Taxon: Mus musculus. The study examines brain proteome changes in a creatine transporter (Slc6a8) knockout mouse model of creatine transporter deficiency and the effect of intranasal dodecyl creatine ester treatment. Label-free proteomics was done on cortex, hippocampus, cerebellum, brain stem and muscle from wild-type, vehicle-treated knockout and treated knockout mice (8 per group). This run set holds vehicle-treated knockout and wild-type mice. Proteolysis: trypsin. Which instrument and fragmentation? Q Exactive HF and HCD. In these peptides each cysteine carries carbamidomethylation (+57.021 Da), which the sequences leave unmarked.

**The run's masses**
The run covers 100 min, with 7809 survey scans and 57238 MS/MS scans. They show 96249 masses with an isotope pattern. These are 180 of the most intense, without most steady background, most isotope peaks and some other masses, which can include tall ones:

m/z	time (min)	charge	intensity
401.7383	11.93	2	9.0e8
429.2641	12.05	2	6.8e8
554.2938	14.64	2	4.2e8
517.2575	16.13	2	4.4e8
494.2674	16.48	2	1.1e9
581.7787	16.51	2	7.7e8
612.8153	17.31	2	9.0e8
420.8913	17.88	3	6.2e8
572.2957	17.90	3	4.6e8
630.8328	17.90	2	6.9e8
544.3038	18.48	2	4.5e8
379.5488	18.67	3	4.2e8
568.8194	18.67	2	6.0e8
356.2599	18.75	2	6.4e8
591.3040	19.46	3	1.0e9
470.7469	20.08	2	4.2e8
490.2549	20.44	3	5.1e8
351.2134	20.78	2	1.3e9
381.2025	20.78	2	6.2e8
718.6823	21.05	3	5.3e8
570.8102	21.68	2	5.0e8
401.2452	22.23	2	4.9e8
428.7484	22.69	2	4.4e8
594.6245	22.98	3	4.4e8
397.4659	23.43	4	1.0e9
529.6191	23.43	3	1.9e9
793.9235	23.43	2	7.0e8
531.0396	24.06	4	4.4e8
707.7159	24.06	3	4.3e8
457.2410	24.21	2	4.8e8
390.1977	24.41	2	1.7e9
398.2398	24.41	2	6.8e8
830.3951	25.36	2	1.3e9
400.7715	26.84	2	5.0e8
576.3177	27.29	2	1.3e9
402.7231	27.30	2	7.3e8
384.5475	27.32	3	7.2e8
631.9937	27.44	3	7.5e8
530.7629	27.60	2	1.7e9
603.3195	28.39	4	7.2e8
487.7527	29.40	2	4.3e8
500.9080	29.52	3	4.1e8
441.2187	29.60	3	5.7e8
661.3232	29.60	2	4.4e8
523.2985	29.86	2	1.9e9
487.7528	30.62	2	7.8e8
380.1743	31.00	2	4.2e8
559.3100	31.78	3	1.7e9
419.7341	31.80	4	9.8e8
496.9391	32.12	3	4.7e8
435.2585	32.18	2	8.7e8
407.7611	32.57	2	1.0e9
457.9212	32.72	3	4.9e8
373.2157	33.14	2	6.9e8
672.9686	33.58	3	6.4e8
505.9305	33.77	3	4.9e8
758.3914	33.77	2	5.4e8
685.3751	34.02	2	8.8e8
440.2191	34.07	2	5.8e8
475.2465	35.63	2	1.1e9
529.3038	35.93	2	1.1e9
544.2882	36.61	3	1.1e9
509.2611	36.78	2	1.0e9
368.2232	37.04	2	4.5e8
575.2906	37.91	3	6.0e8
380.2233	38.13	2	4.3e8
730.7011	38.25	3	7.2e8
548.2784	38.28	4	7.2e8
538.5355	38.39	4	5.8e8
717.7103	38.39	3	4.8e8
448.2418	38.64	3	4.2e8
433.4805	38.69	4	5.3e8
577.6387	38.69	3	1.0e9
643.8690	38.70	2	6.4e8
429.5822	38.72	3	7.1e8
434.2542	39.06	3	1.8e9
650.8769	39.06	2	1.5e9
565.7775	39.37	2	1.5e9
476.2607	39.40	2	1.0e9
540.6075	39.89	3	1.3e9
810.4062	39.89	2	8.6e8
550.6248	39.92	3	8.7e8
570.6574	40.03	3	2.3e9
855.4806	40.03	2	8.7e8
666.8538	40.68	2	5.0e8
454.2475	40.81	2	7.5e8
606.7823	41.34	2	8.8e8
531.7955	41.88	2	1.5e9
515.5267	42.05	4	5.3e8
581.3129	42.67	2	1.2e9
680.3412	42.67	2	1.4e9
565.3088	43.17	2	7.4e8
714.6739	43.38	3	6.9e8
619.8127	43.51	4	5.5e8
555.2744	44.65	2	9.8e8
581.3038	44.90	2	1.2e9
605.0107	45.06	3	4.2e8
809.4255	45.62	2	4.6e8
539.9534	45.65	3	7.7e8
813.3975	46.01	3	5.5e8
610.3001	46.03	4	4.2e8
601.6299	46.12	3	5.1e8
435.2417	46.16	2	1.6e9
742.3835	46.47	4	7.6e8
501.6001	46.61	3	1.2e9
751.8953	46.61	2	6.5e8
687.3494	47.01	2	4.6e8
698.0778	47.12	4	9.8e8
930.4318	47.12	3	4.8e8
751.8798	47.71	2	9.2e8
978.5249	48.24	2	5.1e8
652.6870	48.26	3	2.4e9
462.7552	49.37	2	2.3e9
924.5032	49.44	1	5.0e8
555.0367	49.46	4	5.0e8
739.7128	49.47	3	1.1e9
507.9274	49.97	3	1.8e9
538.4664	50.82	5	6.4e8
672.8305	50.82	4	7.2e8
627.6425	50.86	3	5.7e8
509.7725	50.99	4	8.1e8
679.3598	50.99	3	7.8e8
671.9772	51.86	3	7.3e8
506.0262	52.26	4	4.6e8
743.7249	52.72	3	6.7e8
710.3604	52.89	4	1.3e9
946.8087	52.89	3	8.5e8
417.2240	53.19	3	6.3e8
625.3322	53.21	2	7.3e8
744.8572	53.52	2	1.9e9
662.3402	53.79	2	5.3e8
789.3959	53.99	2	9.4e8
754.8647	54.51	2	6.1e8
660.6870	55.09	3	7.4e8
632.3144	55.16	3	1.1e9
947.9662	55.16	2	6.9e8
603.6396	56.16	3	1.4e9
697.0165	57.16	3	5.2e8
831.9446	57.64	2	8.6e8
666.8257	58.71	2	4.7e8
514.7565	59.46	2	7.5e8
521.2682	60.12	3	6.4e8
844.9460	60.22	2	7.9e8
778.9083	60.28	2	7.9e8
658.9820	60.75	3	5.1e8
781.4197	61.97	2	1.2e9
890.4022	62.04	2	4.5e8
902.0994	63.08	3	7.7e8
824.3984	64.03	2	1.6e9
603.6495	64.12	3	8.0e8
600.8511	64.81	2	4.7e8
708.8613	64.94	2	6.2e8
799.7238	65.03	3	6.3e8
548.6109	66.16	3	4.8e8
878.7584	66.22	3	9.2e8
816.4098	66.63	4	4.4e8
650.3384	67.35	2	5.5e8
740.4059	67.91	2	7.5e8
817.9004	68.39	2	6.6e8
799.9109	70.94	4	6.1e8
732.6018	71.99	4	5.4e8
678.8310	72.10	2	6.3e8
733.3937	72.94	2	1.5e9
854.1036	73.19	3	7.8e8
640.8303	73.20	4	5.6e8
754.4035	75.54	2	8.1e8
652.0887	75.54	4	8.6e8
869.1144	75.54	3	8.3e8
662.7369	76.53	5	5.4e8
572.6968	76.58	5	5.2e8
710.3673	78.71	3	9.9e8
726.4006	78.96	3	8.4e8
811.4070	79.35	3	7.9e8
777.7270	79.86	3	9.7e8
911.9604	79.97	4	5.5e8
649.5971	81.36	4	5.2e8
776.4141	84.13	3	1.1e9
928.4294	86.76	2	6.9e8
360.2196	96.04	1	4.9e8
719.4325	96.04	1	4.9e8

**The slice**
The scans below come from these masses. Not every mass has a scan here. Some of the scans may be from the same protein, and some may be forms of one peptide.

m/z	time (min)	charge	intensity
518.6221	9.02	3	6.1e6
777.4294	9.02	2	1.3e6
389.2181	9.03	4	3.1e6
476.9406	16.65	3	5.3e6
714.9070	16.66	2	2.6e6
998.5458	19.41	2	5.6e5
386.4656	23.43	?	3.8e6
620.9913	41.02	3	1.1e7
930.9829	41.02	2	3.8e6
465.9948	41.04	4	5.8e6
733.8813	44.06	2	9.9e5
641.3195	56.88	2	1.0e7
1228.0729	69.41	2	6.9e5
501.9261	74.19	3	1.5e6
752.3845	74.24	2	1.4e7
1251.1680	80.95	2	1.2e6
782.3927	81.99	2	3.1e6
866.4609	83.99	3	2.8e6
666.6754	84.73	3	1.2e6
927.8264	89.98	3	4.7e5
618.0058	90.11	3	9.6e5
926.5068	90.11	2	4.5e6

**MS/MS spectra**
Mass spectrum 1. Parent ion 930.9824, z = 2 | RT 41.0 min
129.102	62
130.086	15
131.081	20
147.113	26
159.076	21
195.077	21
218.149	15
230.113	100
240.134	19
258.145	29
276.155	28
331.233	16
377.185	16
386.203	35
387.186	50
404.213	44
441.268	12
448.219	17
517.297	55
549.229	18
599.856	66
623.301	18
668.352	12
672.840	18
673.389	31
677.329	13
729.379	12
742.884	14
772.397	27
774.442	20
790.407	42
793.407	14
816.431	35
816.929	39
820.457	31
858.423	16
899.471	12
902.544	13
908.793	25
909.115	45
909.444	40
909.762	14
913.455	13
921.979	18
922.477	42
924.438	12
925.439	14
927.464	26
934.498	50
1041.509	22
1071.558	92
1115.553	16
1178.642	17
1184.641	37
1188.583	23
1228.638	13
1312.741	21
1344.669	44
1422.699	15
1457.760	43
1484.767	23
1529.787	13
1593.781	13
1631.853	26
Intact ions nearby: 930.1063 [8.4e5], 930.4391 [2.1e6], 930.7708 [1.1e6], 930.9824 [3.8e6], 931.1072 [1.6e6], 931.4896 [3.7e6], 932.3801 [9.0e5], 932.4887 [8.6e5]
Putative peptide: TQFGDKIHNFGVIQEK
ID confidence: 0.99
Alternatives: none
From: Very long-chain specific acyl-CoA dehydrogenase, mitochondrial (Acadvl, P50544)
Annotation:
y1-H2O+: 129.102
y1-NH3+: 130.086
y1+: 147.113
b2+: 230.113
y2-H2O+: 258.145
y2+: 276.155
b3+: 377.185
y3-H2O+: 386.203
y3-NH3+: 387.186
y3+: 404.213
internal FGDK: 448.219
y4+: 517.297
b5+: 549.229
b11++: 623.301
b12++: 672.840
y6+: 673.389
b6+: 677.329
b13++: 729.379
b7-H2O+: 772.397
b7+: 790.407
b14++: 793.407
y14++: 816.431
y14++ iso1: 816.929
y7+: 820.457
a8+: 899.471
precursor-H2O++: 921.979
precursor-NH3++: 922.477
b8+: 927.464
y8+: 934.498
b9+: 1041.509
y9+: 1071.558
y10+: 1184.641
b10+: 1188.583
y11+: 1312.741
b12+: 1344.669
b13+: 1457.760
y13+: 1484.767
y14+: 1631.853

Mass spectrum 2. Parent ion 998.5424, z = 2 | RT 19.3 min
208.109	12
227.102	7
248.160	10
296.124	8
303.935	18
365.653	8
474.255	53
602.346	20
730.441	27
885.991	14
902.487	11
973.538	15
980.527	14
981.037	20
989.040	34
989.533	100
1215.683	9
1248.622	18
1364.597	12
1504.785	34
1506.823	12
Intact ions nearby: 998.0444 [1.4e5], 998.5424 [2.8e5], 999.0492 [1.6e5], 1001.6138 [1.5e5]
Putative peptide: QPPESLKLEAGDKKPETK as its M+1 isotope
ID confidence: 0.90
Alternatives: none
From: NADH dehydrogenase [ubiquinone] iron-sulfur protein 3, mitochondrial (Ndufs3, Q9DCT2)
Annotation:
b2-H2O+: 208.109
internal PE: 227.102
y2+: 248.160
y4+: 474.255
y5+: 602.346
y6+: 730.441
y8+: 902.487
y9+: 973.538
precursor-H2O++: 989.040
precursor-NH3++: 989.533
b12-NH3+: 1248.622
b14-NH3+: 1504.785

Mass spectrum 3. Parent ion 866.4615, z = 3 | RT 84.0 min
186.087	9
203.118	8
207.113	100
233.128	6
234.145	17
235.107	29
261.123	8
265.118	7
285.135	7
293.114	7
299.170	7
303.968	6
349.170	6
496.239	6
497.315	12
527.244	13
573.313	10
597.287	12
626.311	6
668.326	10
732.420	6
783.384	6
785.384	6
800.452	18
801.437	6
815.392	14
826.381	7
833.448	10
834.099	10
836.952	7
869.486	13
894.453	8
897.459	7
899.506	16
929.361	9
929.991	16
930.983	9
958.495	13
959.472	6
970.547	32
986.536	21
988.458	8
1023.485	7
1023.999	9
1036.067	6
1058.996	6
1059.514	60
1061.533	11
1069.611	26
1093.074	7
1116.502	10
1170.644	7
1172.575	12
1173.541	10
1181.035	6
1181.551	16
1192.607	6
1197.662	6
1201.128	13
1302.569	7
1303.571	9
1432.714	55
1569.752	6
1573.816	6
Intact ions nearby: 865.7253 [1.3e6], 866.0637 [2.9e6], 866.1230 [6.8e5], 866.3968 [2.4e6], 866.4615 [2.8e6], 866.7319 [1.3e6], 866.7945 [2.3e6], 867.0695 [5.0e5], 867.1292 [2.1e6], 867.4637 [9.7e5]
Putative peptide: VPSENVLGEVGDGFKVAVNILNNGR
ID confidence: 0.99
Alternatives: none
From: Very long-chain specific acyl-CoA dehydrogenase, mitochondrial (Acadvl, P50544)
Annotation:
b5+: 527.244
y5+: 573.313
b6+: 626.311
y7+: 800.452
y16++: 836.952
y8+: 899.506
y18++: 929.991
y9+: 970.547
y19++: 986.536
y20++: 1036.067
y10+: 1069.611
y21++: 1093.074
y23-NH3++: 1192.607
y23++: 1201.128
y15+: 1573.816
Looks chimeric with: AYEDAAEEFHPYIPFFATFDSK/3 at m/z 865.73, with y2+ 234.145, b2+ 235.107, y3+ 349.170, y4+ 496.239, y5+ 597.287, y6+ 668.326, y7+ 815.392, y9+ 1059.514, y12+ 1432.714

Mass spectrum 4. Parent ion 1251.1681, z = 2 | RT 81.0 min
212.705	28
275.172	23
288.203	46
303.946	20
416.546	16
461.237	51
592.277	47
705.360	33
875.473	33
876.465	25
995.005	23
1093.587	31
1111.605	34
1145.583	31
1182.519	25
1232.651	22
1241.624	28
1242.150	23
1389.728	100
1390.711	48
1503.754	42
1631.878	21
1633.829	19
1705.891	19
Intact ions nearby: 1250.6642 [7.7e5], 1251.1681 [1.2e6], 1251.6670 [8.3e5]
Putative peptide: ELTGLGNALKNPFGNVGLLMGEAGK as its M+1 isotope
ID confidence: 0.90
Alternatives: none
From: Very long-chain specific acyl-CoA dehydrogenase, mitochondrial (Acadvl, P50544)
Annotation:
y3+: 275.172
y5+: 461.237
y6+: 592.277
y7+: 705.360
y9+: 875.473
b11-H2O+: 1093.587
b11+: 1111.605
y12+: 1145.583
precursor-NH3++: 1242.150
y14+: 1389.728
y15+: 1503.754
y16+: 1631.878

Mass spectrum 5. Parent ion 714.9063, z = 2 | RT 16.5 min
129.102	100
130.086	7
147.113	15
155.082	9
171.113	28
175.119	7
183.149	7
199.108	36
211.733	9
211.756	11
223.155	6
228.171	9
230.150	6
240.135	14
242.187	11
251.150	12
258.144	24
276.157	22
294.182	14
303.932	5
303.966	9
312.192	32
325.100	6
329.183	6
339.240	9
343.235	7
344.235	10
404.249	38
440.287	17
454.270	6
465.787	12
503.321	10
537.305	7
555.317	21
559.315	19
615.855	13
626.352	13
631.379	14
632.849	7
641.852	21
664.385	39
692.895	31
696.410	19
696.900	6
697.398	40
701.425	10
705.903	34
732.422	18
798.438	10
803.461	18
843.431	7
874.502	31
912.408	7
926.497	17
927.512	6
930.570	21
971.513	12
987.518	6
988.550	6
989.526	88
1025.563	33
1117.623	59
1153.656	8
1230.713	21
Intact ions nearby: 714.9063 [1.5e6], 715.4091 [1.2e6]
Putative peptide: TPIKDAATGAVKEK
ID confidence: 0.99
Alternatives: none
From: Very long-chain specific acyl-CoA dehydrogenase, mitochondrial (Acadvl, P50544)
Annotation:
y1-H2O+: 129.102
y1-NH3+: 130.086
y1+: 147.113
a2+: 171.113
b2+: 199.108
internal VK: 228.171
internal IK: 242.187
y2-H2O+: 258.144
y2+: 276.157
b3-H2O+: 294.182
b3+: 312.192
internal TGAV: 329.183
internal PIK: 339.240
y3+: 404.249
b4+: 440.287
internal PIKD: 454.270
y4+: 503.321
b5-H2O+: 537.305
b5+: 555.317
y11++: 559.315
y12++: 615.855
b6+: 626.352
y6+: 631.379
b13-H2O++: 632.849
b13++: 641.852
y13++: 664.385
b7+: 697.398
precursor-H2O++: 705.903
y7+: 732.422
b8+: 798.438
y8+: 803.461
y9+: 874.502
b10+: 926.497
y10-H2O+: 971.513
y10+: 989.526
b11+: 1025.563
y11+: 1117.623
b12+: 1153.656
y12+: 1230.713

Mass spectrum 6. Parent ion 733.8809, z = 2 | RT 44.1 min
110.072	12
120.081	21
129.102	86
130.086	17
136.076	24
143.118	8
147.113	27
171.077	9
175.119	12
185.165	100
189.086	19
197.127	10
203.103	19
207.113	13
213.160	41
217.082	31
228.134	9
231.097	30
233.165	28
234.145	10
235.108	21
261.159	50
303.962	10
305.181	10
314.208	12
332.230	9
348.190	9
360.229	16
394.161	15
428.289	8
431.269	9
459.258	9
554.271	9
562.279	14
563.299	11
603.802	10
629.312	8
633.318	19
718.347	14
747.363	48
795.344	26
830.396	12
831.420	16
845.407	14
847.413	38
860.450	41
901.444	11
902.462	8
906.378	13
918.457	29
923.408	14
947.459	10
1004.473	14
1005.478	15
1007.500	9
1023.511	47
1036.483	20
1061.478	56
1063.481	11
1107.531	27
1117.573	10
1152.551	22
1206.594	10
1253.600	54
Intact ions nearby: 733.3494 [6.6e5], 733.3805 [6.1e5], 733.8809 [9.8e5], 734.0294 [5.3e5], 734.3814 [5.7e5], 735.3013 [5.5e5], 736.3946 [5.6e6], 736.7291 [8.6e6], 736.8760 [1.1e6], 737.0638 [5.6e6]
Putative peptide: LFVALQGCMDKGK
ID confidence: 0.99
Alternatives: none
From: Very long-chain specific acyl-CoA dehydrogenase, mitochondrial (Acadvl, P50544)
Annotation:
immonium F: 120.081
y1-H2O+: 129.102
y1-NH3+: 130.086
y1+: 147.113
a2+: 233.165
b2+: 261.159
y3+: 332.230
b3+: 360.229
b4+: 431.269
y10++: 554.271
y11++: 603.802
y7+: 795.344
y8-NH3+: 906.378
y8+: 923.408
y9+: 1036.483
y10+: 1107.531
y11+: 1206.594

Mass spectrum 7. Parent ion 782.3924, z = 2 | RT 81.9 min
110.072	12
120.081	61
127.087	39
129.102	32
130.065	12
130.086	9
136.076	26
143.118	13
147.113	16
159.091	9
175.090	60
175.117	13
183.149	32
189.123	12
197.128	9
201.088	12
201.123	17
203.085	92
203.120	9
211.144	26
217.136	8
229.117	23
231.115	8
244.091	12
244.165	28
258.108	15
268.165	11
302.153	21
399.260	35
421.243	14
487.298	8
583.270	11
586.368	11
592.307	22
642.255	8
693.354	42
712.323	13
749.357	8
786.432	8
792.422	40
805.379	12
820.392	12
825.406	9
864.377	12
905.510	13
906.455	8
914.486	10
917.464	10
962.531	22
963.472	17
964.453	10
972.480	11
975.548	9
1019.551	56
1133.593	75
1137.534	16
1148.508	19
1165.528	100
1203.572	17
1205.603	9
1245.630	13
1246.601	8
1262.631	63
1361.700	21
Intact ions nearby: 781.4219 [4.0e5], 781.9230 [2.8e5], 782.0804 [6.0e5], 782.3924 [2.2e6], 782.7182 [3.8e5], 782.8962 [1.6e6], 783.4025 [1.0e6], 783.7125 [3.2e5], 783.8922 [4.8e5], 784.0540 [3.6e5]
Putative peptide: no confident match

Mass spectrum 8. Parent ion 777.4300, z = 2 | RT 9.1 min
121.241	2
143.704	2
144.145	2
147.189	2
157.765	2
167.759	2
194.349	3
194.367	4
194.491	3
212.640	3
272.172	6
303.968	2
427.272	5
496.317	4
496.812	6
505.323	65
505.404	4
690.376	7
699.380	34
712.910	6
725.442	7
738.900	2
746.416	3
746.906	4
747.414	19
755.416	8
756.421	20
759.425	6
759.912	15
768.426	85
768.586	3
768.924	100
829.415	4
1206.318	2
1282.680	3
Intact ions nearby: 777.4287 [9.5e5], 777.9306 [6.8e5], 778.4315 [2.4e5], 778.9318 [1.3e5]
Putative peptide: ESAAADKRPTVRPR
ID confidence: 0.90
Alternatives: none
From: NADH dehydrogenase [ubiquinone] iron-sulfur protein 3, mitochondrial (Ndufs3, Q9DCT2)
Annotation:
y2+: 272.172
y8-H2O++: 496.317
y8-NH3++: 496.812
y8++: 505.323
b13++: 690.376
y13++: 712.910
y6+: 725.442
precursor-H2O++: 768.426
precursor-NH3++: 768.924
b8+: 829.415
b12+: 1282.680

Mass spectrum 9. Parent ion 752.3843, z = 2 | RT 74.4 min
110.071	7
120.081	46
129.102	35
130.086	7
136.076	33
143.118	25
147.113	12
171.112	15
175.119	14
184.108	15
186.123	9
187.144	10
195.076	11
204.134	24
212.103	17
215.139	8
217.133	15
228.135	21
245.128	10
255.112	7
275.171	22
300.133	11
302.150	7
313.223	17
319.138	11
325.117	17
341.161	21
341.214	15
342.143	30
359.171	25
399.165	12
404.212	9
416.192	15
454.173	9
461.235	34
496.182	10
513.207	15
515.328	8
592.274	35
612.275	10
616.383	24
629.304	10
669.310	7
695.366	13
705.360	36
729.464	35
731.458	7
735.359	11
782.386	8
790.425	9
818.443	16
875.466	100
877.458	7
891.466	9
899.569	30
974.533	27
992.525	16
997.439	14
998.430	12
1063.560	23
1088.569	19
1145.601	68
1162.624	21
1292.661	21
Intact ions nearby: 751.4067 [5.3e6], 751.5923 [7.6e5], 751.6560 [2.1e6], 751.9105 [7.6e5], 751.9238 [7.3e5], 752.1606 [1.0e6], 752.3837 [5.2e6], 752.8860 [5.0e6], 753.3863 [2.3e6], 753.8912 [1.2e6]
Putative peptide: NPFGNVGLLMGEAGK
ID confidence: 0.99
Alternatives: none
From: Very long-chain specific acyl-CoA dehydrogenase, mitochondrial (Acadvl, P50544)
Annotation:
immonium F: 120.081
y1-H2O+: 129.102
y1-NH3+: 130.086
internal GL-CO: 143.118
y1+: 147.113
internal GL: 171.112
a2+: 184.108
y2-H2O+: 186.123
b2-NH3+: 195.076
y2+: 204.134
b2+: 212.103
internal PF-CO: 217.133
internal PF: 245.128
y3+: 275.171
internal PFG: 302.150
internal FGN: 319.138
b3-H2O+: 341.161
b3-NH3+: 342.143
b3+: 359.171
b4-NH3+: 399.165
y4+: 404.212
b4+: 416.192
y5+: 461.235
b5-NH3+: 513.207
y6+: 592.274
b6-NH3+: 612.275
b6+: 629.304
y14++: 695.366
y7+: 705.360
b8-NH3+: 782.386
y8+: 818.443
y9+: 875.466
y10+: 974.533
y11+: 1088.569
y12+: 1145.601
y13+: 1292.661

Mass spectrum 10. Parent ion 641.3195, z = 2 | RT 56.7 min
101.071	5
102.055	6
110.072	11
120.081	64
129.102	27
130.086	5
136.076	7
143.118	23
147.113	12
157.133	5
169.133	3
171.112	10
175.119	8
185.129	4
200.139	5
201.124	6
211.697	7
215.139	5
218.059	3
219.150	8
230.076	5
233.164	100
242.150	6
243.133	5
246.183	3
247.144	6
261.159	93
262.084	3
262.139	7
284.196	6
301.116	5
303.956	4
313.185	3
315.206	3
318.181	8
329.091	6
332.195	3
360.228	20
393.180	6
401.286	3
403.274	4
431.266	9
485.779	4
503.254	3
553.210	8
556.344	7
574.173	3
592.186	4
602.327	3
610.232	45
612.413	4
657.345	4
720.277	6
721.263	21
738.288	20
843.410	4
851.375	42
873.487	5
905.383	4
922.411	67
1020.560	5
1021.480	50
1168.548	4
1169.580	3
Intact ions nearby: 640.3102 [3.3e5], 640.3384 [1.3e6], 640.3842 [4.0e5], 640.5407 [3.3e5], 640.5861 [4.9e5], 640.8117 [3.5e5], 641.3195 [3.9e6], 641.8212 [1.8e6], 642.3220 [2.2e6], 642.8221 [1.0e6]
Compared with scan 6, the neutral mass is about 185.12 Da lighter. Recurring here: that scan's b2+, b3+, b4+ and y1+. Shifted by that mass: that scan's y7+ to 610.232 (y5+ here), y8+ to 738.288 (y6+ here), y9+ to 851.375 (y7+ here), y10+ to 922.411 (y8+ here), y11+ to 1021.480 (y9+ here).
Putative peptide: LFVALQGCMDK
ID confidence: 0.99
Alternatives: none
From: Very long-chain specific acyl-CoA dehydrogenase, mitochondrial (Acadvl, P50544)
Annotation:
immonium Q: 101.071
immonium F: 120.081
y1-H2O+: 129.102
y1-NH3+: 130.086
internal VA-CO: 143.118
y1+: 147.113
internal AL-CO: 157.133
internal VA: 171.112
internal AL: 185.129
internal GC: 218.059
internal FV-CO: 219.150
a2+: 233.164
internal LQ: 242.150
internal FV: 247.144
b2+: 261.159
y2+: 262.139
internal VAL: 284.196
internal ALQ: 313.185
internal FVA: 318.181
b3+: 360.228
y3+: 393.180
b4+: 431.266
y4+: 553.210
y5+: 610.232
y6-H2O+: 720.277
y6-NH3+: 721.263
y6+: 738.288
y7+: 851.375
y8-NH3+: 905.383
y8+: 922.411
y9+: 1021.480
y10+: 1168.548

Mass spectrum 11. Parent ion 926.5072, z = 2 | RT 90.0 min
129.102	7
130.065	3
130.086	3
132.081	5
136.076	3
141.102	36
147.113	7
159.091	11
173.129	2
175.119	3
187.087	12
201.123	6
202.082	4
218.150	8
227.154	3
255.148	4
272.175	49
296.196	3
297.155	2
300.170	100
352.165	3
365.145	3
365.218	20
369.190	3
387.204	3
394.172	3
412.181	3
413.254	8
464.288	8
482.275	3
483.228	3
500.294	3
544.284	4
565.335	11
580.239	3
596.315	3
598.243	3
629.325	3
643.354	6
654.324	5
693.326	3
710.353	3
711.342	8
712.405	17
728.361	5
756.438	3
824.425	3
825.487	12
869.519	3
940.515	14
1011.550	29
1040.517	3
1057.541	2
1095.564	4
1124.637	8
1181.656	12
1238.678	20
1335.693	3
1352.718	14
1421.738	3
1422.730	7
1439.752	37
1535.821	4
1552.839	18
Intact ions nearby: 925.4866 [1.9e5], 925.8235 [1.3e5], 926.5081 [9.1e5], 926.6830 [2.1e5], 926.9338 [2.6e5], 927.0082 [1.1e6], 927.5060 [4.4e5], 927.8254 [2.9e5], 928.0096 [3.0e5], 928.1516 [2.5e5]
Putative peptide: IWISNGGLADIFTVFAK
ID confidence: 0.99
Alternatives: none
From: Very long-chain specific acyl-CoA dehydrogenase, mitochondrial (Acadvl, P50544)
Annotation:
y1-H2O+: 129.102
y1-NH3+: 130.086
y1+: 147.113
immonium W: 159.091
y2-NH3+: 201.123
internal SN: 202.082
y2+: 218.150
a2+: 272.175
b2+: 300.170
y3+: 365.218
internal WIS-H2O: 369.190
internal WIS: 387.204
b3+: 413.254
y4+: 464.288
b4-H2O+: 482.275
y5+: 565.335
b5-H2O+: 596.315
b6-NH3+: 654.324
b7-NH3+: 711.342
y6+: 712.405
b8-NH3+: 824.425
y7+: 825.487
y8+: 940.515
y9+: 1011.550
y10+: 1124.637
y11+: 1181.656
y12+: 1238.678
y13-NH3+: 1335.693
y13+: 1352.718
y14-H2O+: 1421.738
y14-NH3+: 1422.730
y14+: 1439.752
y15-NH3+: 1535.821
y15+: 1552.839

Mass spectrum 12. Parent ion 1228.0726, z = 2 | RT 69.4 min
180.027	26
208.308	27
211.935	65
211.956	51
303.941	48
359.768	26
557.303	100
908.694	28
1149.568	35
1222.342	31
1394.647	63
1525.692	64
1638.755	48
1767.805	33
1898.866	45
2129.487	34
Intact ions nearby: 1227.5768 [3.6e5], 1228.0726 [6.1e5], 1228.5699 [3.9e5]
Putative peptide: VADECIQIMGGMGFMKEPGVER as its M+1 isotope
ID confidence: 0.60
Alternatives: another sequence or form (confidence 0.40)
From: Very long-chain specific acyl-CoA dehydrogenase, mitochondrial (Acadvl, P50544), if the peptide is right
Annotation:
y5+: 557.303
y10+: 1149.568
y13+: 1394.647
y14+: 1525.692

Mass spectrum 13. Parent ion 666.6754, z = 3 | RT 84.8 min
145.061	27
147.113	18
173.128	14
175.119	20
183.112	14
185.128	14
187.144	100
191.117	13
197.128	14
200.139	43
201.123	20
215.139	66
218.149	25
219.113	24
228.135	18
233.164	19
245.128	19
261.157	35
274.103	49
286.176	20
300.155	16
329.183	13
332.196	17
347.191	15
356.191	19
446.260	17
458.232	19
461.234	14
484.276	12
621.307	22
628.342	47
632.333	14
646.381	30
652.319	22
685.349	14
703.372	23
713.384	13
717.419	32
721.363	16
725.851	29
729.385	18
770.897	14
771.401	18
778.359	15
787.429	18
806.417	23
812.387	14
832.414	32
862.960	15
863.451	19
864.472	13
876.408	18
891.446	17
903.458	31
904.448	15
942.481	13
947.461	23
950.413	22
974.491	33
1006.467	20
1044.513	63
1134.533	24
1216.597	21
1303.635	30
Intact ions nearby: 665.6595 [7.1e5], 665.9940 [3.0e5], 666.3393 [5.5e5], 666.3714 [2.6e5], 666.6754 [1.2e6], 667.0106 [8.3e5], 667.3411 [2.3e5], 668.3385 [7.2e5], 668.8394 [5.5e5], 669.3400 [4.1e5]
Putative peptide: unknown

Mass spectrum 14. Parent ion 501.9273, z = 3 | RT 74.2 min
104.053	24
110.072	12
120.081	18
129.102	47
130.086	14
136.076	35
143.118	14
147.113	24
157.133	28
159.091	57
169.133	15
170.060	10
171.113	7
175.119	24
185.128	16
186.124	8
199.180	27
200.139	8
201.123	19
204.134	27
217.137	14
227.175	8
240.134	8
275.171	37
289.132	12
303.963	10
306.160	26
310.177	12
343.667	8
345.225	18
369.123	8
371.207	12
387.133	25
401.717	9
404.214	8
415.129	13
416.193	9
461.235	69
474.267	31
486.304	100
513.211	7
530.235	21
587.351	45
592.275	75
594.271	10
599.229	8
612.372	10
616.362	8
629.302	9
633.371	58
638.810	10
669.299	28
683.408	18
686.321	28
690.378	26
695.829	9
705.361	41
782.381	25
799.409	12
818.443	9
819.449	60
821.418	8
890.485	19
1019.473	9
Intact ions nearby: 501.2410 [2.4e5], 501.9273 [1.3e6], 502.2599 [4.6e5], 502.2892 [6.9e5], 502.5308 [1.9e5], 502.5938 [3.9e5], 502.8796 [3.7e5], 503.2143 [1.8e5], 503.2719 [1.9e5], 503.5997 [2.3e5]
The same neutral mass as scan 9, in a different charge state and at about the same time. The peaks in common include that scan's y1+, y2+, y3+, y4+, y5+, y6+, y7+ and y8+.
Putative peptide: NPFGNVGLLMGEAGK
ID confidence: 0.99
Alternatives: none
From: Very long-chain specific acyl-CoA dehydrogenase, mitochondrial (Acadvl, P50544)
Annotation:
immonium M: 104.053
immonium F: 120.081
y1-H2O+: 129.102
y1-NH3+: 130.086
y1+: 147.113
y2-H2O+: 186.124
y2+: 204.134
y3+: 275.171
y4+: 404.214
b4+: 416.193
y5+: 461.235
b5-NH3+: 513.211
b5+: 530.235
y6+: 592.275
b6+: 629.302
b7-NH3+: 669.299
b7+: 686.321
y7+: 705.361
b8-NH3+: 782.381
b8+: 799.409
y8+: 818.443
Looks chimeric with: LAWFPLTR/2 at m/z 502.29, with y1+ 175.119, b2+ 185.128, b3+ 371.207, y4+ 486.304, y5+ 633.371, y6+ 819.449, y7+ 890.485

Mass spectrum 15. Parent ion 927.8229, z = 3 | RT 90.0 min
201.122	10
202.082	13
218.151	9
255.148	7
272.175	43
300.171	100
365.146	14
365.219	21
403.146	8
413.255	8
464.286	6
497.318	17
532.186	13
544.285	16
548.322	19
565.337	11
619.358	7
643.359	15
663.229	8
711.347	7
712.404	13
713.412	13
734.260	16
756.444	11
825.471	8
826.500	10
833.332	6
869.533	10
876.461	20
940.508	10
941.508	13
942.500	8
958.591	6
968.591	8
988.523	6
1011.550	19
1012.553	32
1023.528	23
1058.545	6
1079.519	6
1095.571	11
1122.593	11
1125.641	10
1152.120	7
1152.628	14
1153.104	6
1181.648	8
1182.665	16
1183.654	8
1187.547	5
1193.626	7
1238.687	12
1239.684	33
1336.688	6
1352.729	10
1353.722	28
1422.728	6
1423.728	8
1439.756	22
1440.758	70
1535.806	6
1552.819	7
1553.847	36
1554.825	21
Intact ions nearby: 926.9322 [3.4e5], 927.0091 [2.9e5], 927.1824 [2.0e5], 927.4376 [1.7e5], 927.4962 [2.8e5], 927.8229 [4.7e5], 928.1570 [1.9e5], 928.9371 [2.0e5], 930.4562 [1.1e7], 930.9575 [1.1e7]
Putative peptide: YYTLN(+0.98)GSKIWISNGGLADIFTVFAK as its M+2 isotope
ID confidence: 0.45
Alternatives: YYTLNGSKIWISNGGLADIFTVFAK as its M+3 isotope (confidence 0.35); YYTLNGSKIWISN(+0.98)GGLADIFTVFAK as its M+2 isotope (confidence 0.10)
From: Very long-chain specific acyl-CoA dehydrogenase, mitochondrial (Acadvl, P50544)
Annotation for the leading candidate:
y2-NH3+: 201.122
y2+: 218.151
y3+: 365.219
y7++: 413.255
y4+: 464.286
y5+: 565.337
y6+: 712.404
y6+ iso1: 713.412
y7+: 825.471
y8+: 940.508
y8+ iso1: 941.508
y9+: 1011.550
y9+ iso1: 1012.553
b9-H2O+: 1023.528
y11+: 1181.648
y12+: 1238.687
y12+ iso1: 1239.684
y13+: 1352.729
y13+ iso1: 1353.722
y14-NH3+: 1422.728
y14-NH3+ iso1: 1423.728
y14+: 1439.756
y14+ iso1: 1440.758
y15-NH3+: 1535.806
y15+: 1552.819

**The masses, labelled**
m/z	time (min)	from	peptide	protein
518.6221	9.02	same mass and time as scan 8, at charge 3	ESAAADKRPTVRPR	Ndufs3
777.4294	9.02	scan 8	ESAAADKRPTVRPR	Ndufs3
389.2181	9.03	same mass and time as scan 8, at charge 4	ESAAADKRPTVRPR	Ndufs3
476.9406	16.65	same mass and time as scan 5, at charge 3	TPIKDAATGAVKEK	Acadvl
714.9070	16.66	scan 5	TPIKDAATGAVKEK	Acadvl
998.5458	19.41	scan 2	QPPESLKLEAGDKKPETK as its M+1 isotope	Ndufs3
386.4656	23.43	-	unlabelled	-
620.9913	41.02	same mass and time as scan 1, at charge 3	TQFGDKIHNFGVIQEK	Acadvl
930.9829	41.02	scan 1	TQFGDKIHNFGVIQEK	Acadvl
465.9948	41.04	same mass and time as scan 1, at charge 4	TQFGDKIHNFGVIQEK	Acadvl
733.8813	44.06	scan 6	LFVALQGCMDKGK	Acadvl
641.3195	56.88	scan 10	LFVALQGCMDK	Acadvl
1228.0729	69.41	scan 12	VADECIQIMGGMGFMKEPGVER as its M+1 isotope (uncertain)	Acadvl, if the peptide is right
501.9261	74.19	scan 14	NPFGNVGLLMGEAGK	Acadvl
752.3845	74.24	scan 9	NPFGNVGLLMGEAGK	Acadvl
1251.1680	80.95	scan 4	ELTGLGNALKNPFGNVGLLMGEAGK as its M+1 isotope	Acadvl
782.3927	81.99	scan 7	unlabelled	-
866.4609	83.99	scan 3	VPSENVLGEVGDGFKVAVNILNNGR	Acadvl
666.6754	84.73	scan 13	unlabelled	-
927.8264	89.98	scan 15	YYTLN(+0.98)GSKIWISNGGLADIFTVFAK as its M+2 isotope (uncertain)	Acadvl
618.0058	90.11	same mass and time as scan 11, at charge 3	IWISNGGLADIFTVFAK	Acadvl
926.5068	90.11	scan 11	IWISNGGLADIFTVFAK	Acadvl

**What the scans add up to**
- Scans 1, 3, 4, 5, 6, 9, 10, 11, 14 and 15: 9 peptides of Very long-chain specific acyl-CoA dehydrogenase, mitochondrial (Acadvl, P50544). These scans cover residues 241-279, 318-342, 368-383 and 471-508 of its 656 residues. Scan 12 may belong here too.
- Scans 2 and 8: 2 peptides of NADH dehydrogenase [ubiquinone] iron-sulfur protein 3, mitochondrial (Ndufs3, Q9DCT2). These scans cover residues 36-49 and 246-263 of its 263 residues.